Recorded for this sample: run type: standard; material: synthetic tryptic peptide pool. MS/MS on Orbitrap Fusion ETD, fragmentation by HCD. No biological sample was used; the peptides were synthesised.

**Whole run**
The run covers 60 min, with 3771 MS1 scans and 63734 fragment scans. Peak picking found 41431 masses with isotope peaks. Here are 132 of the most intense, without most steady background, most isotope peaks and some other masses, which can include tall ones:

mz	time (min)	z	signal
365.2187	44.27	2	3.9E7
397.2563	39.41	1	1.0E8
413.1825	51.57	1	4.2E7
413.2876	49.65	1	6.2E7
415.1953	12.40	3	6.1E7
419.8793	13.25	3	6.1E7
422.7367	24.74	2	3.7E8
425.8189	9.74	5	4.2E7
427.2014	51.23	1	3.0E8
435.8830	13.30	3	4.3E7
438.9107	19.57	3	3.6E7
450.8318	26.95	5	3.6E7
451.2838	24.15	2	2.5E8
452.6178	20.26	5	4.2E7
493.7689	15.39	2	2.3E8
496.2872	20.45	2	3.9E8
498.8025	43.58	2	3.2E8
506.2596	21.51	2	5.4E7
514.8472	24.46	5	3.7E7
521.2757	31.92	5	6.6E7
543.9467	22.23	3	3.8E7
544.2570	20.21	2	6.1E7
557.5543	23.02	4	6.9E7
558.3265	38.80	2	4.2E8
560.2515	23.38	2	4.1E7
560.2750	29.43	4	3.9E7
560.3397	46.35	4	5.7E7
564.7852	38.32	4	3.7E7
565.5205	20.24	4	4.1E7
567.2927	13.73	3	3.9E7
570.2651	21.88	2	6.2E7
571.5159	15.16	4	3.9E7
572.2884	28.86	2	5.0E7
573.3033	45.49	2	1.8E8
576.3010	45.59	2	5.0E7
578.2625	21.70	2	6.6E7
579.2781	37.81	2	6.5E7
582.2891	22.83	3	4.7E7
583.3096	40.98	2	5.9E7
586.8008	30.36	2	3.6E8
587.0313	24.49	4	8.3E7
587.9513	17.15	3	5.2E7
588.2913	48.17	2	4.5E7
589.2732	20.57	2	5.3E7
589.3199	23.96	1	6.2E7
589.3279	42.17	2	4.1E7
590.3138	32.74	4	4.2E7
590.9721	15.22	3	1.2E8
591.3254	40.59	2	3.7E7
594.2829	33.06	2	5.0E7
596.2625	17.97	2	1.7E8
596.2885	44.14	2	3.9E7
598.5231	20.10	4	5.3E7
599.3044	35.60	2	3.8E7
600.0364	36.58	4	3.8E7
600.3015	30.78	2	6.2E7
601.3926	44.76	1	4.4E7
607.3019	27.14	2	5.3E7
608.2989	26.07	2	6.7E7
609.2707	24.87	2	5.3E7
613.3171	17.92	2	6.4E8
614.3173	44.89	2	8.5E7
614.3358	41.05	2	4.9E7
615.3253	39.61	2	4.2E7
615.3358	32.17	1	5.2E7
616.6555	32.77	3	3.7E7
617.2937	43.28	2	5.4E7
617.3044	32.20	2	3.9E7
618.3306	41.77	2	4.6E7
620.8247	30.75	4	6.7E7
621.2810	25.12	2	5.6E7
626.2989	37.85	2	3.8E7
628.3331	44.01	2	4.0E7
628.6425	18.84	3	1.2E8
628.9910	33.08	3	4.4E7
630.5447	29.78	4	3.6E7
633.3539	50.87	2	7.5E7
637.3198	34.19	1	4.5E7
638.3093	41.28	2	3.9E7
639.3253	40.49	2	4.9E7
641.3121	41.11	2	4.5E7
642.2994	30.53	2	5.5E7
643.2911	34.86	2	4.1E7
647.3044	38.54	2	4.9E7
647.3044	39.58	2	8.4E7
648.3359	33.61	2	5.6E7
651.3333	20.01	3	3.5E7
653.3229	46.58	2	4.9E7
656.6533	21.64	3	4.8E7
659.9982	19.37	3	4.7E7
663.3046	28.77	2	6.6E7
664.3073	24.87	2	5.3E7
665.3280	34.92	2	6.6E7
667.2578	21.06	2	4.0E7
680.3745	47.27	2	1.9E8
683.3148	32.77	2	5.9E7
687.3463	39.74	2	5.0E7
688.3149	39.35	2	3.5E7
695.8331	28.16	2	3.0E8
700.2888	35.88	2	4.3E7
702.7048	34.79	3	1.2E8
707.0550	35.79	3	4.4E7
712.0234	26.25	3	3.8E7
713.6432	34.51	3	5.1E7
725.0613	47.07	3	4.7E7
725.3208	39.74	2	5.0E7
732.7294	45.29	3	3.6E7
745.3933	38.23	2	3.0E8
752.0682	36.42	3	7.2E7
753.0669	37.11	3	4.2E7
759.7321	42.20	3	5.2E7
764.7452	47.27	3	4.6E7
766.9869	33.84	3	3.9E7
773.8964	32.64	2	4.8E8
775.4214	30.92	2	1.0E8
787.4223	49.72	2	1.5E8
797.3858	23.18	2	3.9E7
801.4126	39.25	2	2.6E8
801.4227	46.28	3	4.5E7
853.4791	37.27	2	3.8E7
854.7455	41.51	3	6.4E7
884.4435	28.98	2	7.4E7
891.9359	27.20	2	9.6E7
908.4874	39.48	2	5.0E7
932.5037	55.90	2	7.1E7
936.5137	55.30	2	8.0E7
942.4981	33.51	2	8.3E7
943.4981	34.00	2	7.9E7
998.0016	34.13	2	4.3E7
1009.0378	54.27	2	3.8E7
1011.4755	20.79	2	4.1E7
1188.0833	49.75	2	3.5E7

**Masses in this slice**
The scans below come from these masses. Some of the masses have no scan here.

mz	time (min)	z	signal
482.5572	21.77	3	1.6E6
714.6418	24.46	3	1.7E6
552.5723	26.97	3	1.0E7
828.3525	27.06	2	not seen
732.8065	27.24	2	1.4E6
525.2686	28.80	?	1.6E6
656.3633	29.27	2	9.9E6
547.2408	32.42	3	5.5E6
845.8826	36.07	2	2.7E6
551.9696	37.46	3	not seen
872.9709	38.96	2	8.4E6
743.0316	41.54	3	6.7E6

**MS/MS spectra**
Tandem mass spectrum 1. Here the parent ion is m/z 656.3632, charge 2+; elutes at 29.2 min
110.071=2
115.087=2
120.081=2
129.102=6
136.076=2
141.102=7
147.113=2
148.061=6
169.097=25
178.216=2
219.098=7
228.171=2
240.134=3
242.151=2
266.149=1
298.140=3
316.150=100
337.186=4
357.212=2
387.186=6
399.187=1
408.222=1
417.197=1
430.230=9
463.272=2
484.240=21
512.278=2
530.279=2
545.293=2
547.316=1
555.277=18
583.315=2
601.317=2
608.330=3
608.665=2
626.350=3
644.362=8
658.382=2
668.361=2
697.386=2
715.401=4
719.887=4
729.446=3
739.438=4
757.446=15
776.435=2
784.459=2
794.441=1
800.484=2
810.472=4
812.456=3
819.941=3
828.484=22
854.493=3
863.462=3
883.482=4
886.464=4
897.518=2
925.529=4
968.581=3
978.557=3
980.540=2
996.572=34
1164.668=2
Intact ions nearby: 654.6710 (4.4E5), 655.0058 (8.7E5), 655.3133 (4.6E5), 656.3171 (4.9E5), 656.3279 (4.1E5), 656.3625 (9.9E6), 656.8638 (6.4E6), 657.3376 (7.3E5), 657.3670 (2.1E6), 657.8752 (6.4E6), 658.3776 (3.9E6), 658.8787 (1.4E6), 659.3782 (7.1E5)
Peak annotations: y1 = 148.061; y2 = 219.098; y3 = 316.150; y4 = 387.186; y5 = 484.240; y6 = 555.277; y7 = 668.361; b2 = 228.171; b3 = 357.212; b6 = 644.362; b7 = 757.446; b8 = 828.484; b9 = 925.529; b9++ = 463.272; b10 = 996.572; b11++ = 547.316; b12 = 1164.668; y3-H2O = 298.140; b6-H2O = 626.350; b7-H2O = 739.438; b8-H2O = 810.472; b10-H2O = 978.557; a7 = 729.446; a8 = 800.484; a10 = 968.581; AP-CO internal = 141.102; AP internal = 169.097; APA internal = 240.134; PAP internal = 266.149; APAP internal = 337.186; ESSI internal = 417.197
Top hit: VKESSIIAPAPAE
Estimated confidence: 0.99

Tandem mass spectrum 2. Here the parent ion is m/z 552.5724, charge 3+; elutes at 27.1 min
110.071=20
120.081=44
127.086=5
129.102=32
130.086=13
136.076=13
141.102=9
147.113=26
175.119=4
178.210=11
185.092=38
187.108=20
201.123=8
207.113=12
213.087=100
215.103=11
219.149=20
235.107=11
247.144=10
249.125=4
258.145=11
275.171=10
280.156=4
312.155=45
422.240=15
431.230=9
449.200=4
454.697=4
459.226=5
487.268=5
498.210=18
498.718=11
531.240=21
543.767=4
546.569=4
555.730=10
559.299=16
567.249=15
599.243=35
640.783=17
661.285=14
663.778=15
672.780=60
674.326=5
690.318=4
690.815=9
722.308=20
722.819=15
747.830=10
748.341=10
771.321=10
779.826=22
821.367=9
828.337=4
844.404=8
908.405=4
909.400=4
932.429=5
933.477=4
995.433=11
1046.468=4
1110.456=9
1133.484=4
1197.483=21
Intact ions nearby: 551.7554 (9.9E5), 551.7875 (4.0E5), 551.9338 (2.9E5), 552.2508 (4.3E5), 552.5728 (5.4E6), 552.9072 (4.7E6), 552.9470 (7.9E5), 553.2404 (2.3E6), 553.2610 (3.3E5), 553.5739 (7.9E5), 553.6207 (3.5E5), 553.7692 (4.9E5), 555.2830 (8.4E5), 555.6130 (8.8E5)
Peak annotations: y1 = 147.113; y2 = 275.171; y3 = 422.240; y4 = 559.299; y4++ = 280.156; y5 = 674.326; y6 = 821.367; y7 = 908.405; y7++ = 454.697; y8 = 995.433; y8++ = 498.210; y9 = 1110.456; y9++ = 555.730; y10 = 1197.483; y10++ = 599.243; y11++ = 672.780; y12++ = 722.308; y13++ = 779.826; b2 = 213.087; b3 = 312.155; b4 = 459.226; b6 = 661.285; y1-H2O = 129.102; y1-NH3 = 130.086; y2-NH3 = 258.145; y7-CH4SO = 844.404; y9-CH4SO = 1046.468; y10-CH4SO = 1133.484; y10-CH4SO++ = 567.249; y11-CH4SO++ = 640.783; y11-H2O++ = 663.778; y12-CH4SO++ = 690.318; y13-CH4SO++ = 747.830; y13-NH3++ = 771.321; a2 = 185.092; a4 = 431.230; parent-CH4SO+++ = 531.240; parent-H2O+++ = 546.569; DV-CO internal = 187.108; FS-CO internal = 207.113; DV internal = 215.103; VF-CO internal = 219.149; FS internal = 235.107; VF internal = 247.144; DVFS internal = 449.200; Imm-H = 110.071; Imm-F = 120.081; y8++ 13C = 498.718; y12++ 13C = 722.819; y13-CH4SO++ 13C = 748.341; y7 13C = 909.400
Top hit: PDVFSDSSM[Oxidation]DHFQK
Estimated confidence: 0.99

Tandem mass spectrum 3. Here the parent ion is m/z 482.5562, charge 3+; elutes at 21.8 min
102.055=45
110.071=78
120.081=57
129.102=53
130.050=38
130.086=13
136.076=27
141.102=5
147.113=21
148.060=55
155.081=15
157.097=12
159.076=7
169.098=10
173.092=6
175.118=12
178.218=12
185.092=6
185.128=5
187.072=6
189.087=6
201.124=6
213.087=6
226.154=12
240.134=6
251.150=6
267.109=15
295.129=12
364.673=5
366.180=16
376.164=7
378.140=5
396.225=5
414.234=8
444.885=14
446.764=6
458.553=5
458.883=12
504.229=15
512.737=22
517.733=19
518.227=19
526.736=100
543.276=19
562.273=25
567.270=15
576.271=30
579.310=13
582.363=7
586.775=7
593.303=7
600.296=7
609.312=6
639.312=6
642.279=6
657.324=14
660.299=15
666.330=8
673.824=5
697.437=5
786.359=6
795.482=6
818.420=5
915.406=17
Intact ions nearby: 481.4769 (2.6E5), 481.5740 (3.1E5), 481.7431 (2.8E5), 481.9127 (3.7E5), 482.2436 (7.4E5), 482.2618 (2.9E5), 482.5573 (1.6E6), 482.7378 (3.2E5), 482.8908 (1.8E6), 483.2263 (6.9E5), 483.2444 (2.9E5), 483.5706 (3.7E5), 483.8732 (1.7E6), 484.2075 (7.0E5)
Peak annotations: y1 = 148.060; y2 = 295.129; y5 = 660.299; b2 = 226.154; b3++ = 157.097; b4 = 414.234; b5 = 543.276; b6 = 600.296; b7 = 657.324; b8 = 786.359; b9 = 915.406; b10++ = 526.736; b11++ = 576.271; y1-H2O = 130.050; b4-H2O = 396.225; b7-H2O = 639.312; b10-H2O++ = 517.733; b10-NH3++ = 518.227; b11-H2O++ = 567.270; EG-CO internal = 159.076; PS internal = 185.092; EG internal = 187.072; ST internal = 189.087; EH internal = 267.109; EHV internal = 366.180; Imm-E = 102.055; Imm-H = 110.071; Imm-F = 120.081
Top hit: KPSTEGGEEHVFE
Estimated confidence: 0.99

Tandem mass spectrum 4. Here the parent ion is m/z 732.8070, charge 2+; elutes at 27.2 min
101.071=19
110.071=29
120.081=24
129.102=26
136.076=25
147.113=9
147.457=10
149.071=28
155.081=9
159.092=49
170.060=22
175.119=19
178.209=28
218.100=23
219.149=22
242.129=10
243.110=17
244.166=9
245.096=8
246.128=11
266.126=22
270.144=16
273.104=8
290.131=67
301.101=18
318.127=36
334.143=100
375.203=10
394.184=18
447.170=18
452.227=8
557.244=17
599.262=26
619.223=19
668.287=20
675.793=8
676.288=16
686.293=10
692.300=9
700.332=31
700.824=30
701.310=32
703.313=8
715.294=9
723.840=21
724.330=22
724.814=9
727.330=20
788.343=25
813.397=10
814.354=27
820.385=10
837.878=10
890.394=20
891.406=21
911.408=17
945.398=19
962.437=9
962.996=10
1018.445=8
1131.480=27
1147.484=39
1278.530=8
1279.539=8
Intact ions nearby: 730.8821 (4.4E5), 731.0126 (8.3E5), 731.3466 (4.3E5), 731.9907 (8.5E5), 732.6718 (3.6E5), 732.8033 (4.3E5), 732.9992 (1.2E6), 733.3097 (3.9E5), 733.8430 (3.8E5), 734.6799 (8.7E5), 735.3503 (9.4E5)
Peak annotations: y3 = 334.143; y5 = 599.262; y6 = 727.330; y7 = 890.394; y8 = 1018.445; y9 = 1147.484; y10 = 1278.530; b2 = 318.127; b3 = 447.170; b8 = 1131.480; y3-CH4SO = 270.144; b8-H2O++ = 557.244; a2 = 290.131; QHQ internal = 394.184; Imm-Q = 101.071; Imm-H = 110.071; Imm-Y = 136.076; Imm-W = 159.092; y7 13C = 891.406; y10 13C = 1279.539
Top hit: WMEQYQHQPM[Oxidation]A
Estimated confidence: 0.99

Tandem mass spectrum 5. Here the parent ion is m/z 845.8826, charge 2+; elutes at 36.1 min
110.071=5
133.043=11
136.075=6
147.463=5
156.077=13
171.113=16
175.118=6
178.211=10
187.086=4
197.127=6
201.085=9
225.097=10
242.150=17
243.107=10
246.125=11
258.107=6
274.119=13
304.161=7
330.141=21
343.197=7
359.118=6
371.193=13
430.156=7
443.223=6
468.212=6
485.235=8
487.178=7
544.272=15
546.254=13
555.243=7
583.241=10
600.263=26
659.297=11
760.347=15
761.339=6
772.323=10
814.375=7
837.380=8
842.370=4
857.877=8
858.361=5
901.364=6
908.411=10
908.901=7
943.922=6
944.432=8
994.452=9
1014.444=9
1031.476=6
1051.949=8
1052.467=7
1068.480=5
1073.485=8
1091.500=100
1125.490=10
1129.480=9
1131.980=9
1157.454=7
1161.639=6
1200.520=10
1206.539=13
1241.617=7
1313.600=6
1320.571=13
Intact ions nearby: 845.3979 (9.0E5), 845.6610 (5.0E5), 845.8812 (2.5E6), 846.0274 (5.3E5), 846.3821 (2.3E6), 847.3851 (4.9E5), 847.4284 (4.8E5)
Peak annotations: y1 = 156.077; y2 = 243.107; y3 = 330.141; y4 = 443.223; y5 = 544.272; y6 = 659.297; y7 = 760.347; y9 = 994.452; y10 = 1091.500; y10++ = 546.254; y12 = 1320.571; b2 = 171.113; b3 = 242.150; b4 = 371.193; b5 = 485.235; b6 = 600.263; y2-H2O = 225.097; y10-H2O = 1073.485; b5-NH3 = 468.212; b6-NH3 = 583.241; b10-H2O = 1014.444; b11-H2O = 1129.480; a4 = 343.197; AE internal = 201.085; GAE internal = 258.107; END internal = 359.118; AEND internal = 430.156; Imm-H = 110.071; y7 13C = 761.339
Top hit: LGAENDPFSTDTLSSH
Estimated confidence: 0.99

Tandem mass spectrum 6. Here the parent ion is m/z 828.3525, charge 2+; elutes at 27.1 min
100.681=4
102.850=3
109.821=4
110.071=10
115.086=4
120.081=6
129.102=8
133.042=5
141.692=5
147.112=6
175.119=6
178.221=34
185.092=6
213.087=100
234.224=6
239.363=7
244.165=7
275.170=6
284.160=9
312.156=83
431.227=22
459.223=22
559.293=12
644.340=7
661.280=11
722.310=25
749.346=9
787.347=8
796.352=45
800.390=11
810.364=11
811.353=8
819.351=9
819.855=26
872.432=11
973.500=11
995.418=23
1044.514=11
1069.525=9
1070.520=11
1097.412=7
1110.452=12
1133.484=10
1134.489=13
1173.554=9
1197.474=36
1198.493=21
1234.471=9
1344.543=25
Same neutral mass as scan 2, at another charge and at about the same time. Recurring here: scan 2's b6, y1, y2, y4, y8, y9, y10 and y12++.
Peak annotations: y1 = 147.112; y2 = 275.170; y4 = 559.293; y8 = 995.418; y9 = 1110.452; y10 = 1197.474; y11 = 1344.543; y12++ = 722.310; b2 = 213.087; b3 = 312.156; b4 = 459.223; b6 = 661.280; b10 = 1097.412; b11 = 1234.471; y1-H2O = 129.102; y10-CH4SO = 1133.484; a2 = 185.092; a3 = 284.160; a4 = 431.227; parent-CH4SO++ = 796.352; parent-H2O++ = 819.351; parent-NH3++ = 819.855; Imm-H = 110.071; Imm-F = 120.081; y10-CH4SO 13C = 1134.489; y10 13C = 1198.493
Top hit: PDVFSDSSM[Oxidation]DHFQK
Estimated confidence: 0.99

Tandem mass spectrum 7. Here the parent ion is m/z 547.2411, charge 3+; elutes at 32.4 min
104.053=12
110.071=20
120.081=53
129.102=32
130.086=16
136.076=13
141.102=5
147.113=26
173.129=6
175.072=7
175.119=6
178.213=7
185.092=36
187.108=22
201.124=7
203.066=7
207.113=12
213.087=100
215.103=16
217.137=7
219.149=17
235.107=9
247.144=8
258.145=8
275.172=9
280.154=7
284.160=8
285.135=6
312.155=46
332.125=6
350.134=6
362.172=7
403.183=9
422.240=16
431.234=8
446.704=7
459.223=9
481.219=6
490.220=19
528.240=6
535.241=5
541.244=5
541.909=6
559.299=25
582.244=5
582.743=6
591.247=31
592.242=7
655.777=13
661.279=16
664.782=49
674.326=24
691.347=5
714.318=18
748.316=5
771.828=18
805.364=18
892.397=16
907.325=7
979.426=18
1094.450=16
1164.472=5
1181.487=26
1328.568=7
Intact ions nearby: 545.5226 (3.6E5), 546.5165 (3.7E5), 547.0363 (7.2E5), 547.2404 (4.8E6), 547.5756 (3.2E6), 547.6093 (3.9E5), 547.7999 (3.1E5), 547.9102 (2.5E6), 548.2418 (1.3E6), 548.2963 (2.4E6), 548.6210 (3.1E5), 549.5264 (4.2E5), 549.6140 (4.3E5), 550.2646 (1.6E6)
Compared with scan 6, the neutral mass is about 15.99 Da lighter. Shared peaks include scan 6's b2, b3, b4, b6, y1, y2 and y4. Moved by the same mass, divided by the ion's charge: that scan's y8 to 979.426, y9 to 1094.450, y10 to 1181.487, y11 to 1328.568, y12++ to 714.318.
Peak annotations: y1 = 147.113; y2 = 275.172; y3 = 422.240; y4 = 559.299; y4++ = 280.154; y5 = 674.326; y6 = 805.364; y6++ = 403.183; y7 = 892.397; y7++ = 446.704; y8 = 979.426; y8++ = 490.220; y9 = 1094.450; y10 = 1181.487; y10++ = 591.247; y11 = 1328.568; y11++ = 664.782; y12++ = 714.318; y13++ = 771.828; b2 = 213.087; b3 = 312.155; b4 = 459.223; b6 = 661.279; b7 = 748.316; y1-H2O = 129.102; y1-NH3 = 130.086; y2-NH3 = 258.145; y8-H2O++ = 481.219; y10-NH3 = 1164.472; y10-H2O++ = 582.244; y11-H2O++ = 655.777; b5-H2O = 528.240; a2 = 185.092; a3 = 284.160; a4 = 431.234; parent-H2O+++ = 541.244; SS internal = 175.072; DV-CO internal = 187.108; SD internal = 203.066; FS-CO internal = 207.113; DV internal = 215.103; VF-CO internal = 219.149; FS internal = 235.107; VF internal = 247.144; HF internal = 285.135; FSD-H2O internal = 332.125; FSD internal = 350.134; DVF internal = 362.172; Imm-M = 104.053; Imm-H = 110.071; Imm-F = 120.081; y10-H2O++ 13C = 582.743
Top hit: PDVFSDSSMDHFQK
Estimated confidence: 0.99

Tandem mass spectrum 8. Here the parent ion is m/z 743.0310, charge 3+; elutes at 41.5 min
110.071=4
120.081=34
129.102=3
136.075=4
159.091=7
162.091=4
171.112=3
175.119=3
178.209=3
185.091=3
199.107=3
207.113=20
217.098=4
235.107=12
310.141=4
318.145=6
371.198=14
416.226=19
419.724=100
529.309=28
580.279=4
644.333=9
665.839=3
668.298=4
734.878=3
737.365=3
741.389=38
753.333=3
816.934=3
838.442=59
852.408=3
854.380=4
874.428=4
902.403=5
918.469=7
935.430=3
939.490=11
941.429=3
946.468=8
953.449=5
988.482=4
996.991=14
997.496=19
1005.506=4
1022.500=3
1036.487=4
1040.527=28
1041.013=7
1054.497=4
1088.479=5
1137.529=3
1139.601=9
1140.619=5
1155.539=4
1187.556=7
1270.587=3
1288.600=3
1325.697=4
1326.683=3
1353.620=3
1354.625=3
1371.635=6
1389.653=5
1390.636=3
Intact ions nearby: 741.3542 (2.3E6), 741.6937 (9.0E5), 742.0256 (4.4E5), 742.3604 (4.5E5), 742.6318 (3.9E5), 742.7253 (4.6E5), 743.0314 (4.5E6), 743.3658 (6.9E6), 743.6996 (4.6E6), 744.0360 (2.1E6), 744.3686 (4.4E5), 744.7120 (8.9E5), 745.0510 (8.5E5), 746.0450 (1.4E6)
Peak annotations: y1 = 175.119; y4 = 416.226; y5 = 529.309; y6 = 644.333; y7 = 741.389; y7++ = 371.198; y8 = 838.442; y8++ = 419.724; y9 = 939.490; y11 = 1139.601; y12 = 1325.697; y15++ = 816.934; y18++ = 946.468; y19++ = 996.991; b2 = 235.107; b9 = 902.403; b10 = 1088.479; b11 = 1187.556; b12 = 1288.600; b13 = 1389.653; y19-NH3++ = 988.482; b2-H2O = 217.098; b3-H2O = 318.145; b12-H2O = 1270.587; b13-H2O = 1371.635; a2 = 207.113; LG internal = 171.112; TP internal = 199.107; PPD internal = 310.141; Imm-H = 110.071; Imm-F = 120.081; Imm-W = 159.091; y19++ 13C = 997.496; y11 13C = 1140.619; y12 13C = 1326.683; b13 13C = 1390.636
Top hit: FSTGSDLGHWVTTPPDIPGSR
Estimated confidence: 0.99

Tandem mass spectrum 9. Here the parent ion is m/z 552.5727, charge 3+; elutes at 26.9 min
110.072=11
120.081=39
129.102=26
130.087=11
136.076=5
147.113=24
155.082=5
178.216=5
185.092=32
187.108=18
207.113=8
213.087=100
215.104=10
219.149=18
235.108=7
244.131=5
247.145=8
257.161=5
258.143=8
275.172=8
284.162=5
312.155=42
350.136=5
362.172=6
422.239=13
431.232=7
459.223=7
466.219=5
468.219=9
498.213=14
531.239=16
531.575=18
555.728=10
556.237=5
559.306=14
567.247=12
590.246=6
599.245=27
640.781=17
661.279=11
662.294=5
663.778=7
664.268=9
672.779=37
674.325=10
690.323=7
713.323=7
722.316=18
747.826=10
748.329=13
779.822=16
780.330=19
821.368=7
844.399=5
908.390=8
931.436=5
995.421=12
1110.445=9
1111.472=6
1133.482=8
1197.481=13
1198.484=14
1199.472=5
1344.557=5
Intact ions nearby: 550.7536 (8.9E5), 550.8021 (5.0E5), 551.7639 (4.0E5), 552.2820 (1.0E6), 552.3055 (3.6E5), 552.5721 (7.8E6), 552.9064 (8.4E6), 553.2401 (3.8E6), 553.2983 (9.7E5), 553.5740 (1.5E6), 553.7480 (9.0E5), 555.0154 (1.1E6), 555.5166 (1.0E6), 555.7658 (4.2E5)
Same precursor as scan 2 and at about the same time. The peaks in common include that scan's y8++, y9, y9++, y10, y10++, y11++, y12++ and y13++.
Peak annotations: y1 = 147.113; y2 = 275.172; y3 = 422.239; y4 = 559.306; y5 = 674.325; y6 = 821.368; y7 = 908.390; y8 = 995.421; y8++ = 498.213; y9 = 1110.445; y9++ = 555.728; y10 = 1197.481; y10++ = 599.245; y11 = 1344.557; y11++ = 672.779; y12++ = 722.316; y13++ = 779.822; b2 = 213.087; b3 = 312.155; b4 = 459.223; b6 = 661.279; y1-H2O = 129.102; y1-NH3 = 130.087; y2-H2O = 257.161; y2-NH3 = 258.143; y7-CH4SO = 844.399; y8-CH4SO = 931.436; y8-CH4SO++ = 466.219; y10-CH4SO = 1133.482; y10-CH4SO++ = 567.247; y10-H2O++ = 590.246; y11-CH4SO++ = 640.781; y11-H2O++ = 663.778; y11-NH3++ = 664.268; y12-CH4SO++ = 690.323; y13-CH4SO++ = 747.826; a2 = 185.092; a3 = 284.162; a4 = 431.232; parent-CH4SO+++ = 531.239; DV-CO internal = 187.108; FS-CO internal = 207.113; DV internal = 215.104; VF-CO internal = 219.149; FS internal = 235.108; VF internal = 247.145; FSD internal = 350.136; DVF internal = 362.172; Imm-H = 110.072; Imm-F = 120.081; parent-CH4SO+++ 13C = 531.575; y9++ 13C = 556.237; b6 13C = 662.294; y13-CH4SO++ 13C = 748.329; y13++ 13C = 780.330; y10 13C = 1198.484; y10 13C2 = 1199.472
Top hit: PDVFSDSSM[Oxidation]DHFQK
Estimated confidence: 0.99

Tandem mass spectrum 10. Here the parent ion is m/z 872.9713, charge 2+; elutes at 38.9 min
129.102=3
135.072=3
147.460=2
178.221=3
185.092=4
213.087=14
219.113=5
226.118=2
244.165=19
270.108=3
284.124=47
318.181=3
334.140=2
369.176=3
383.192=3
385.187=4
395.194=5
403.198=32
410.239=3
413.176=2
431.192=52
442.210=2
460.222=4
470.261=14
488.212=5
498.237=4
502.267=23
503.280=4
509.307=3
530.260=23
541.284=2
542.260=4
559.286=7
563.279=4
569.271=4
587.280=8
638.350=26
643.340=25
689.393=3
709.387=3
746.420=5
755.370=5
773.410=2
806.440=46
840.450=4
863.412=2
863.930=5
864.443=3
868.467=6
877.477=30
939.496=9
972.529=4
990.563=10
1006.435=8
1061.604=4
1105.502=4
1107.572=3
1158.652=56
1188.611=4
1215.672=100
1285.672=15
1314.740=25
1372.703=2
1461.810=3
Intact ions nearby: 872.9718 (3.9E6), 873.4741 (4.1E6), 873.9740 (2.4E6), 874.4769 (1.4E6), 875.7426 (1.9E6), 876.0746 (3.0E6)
Peak annotations: y2 = 244.165; y4 = 470.261; y6 = 638.350; y7 = 709.387; y8 = 806.440; y9 = 877.477; y10 = 990.563; y11 = 1061.604; y12 = 1158.652; y13 = 1215.672; y14 = 1314.740; y15 = 1461.810; b2 = 213.087; b3 = 284.124; b4 = 431.192; b5 = 530.260; b6 = 587.280; b8 = 755.370; b10 = 939.496; y1-H2O = 129.102; b6-H2O = 569.271; a2 = 185.092; a4 = 403.198; a5 = 502.267; a6 = 559.286; AF internal = 219.113; GPA internal = 226.118; AFV internal = 318.181; DAF internal = 334.140; PAPE internal = 395.194; PAPAPE internal = 563.279
Top hit: PDAFVGPALAPAPAPEPK
Estimated confidence: 0.99

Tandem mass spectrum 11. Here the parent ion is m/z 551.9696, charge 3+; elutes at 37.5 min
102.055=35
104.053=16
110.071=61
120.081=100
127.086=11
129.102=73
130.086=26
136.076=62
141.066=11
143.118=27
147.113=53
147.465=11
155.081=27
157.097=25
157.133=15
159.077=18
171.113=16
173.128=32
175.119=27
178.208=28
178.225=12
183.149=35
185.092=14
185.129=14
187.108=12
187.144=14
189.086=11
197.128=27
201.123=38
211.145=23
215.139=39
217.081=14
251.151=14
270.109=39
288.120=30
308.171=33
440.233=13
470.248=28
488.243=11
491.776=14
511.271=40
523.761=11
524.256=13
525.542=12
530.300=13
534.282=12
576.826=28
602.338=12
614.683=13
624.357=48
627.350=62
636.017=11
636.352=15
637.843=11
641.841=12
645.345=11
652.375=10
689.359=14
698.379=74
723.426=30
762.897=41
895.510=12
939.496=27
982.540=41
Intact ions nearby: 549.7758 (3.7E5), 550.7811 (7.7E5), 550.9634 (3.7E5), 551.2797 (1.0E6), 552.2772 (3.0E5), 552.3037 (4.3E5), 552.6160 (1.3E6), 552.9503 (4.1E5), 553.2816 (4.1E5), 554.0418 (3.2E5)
Peak annotations: y1 = 175.119; y4 = 440.233; y5 = 511.271; y6 = 624.357; y7 = 723.426; y9 = 895.510; y10 = 982.540; y10++ = 491.776; y12++ = 576.826; y13++ = 627.350; b2 = 159.077; b3 = 288.120; b2-H2O = 141.066; b3-H2O = 270.109; Imm-E = 102.055; Imm-H = 110.071
Top hit: ASEITGLSTAVLAAHGR
Estimated confidence: 0.99

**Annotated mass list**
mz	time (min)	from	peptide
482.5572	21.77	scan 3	KPSTEGGEEHVFE
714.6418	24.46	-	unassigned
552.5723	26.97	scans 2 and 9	PDVFSDSSM[Oxidation]DHFQK
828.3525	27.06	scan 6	PDVFSDSSM[Oxidation]DHFQK
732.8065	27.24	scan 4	WMEQYQHQPM[Oxidation]A
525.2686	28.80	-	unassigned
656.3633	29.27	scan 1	VKESSIIAPAPAE
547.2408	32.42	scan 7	PDVFSDSSMDHFQK
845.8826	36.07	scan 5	LGAENDPFSTDTLSSH
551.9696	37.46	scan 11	ASEITGLSTAVLAAHGR
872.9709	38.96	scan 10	PDAFVGPALAPAPAPEPK
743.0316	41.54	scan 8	FSTGSDLGHWVTTPPDIPGSR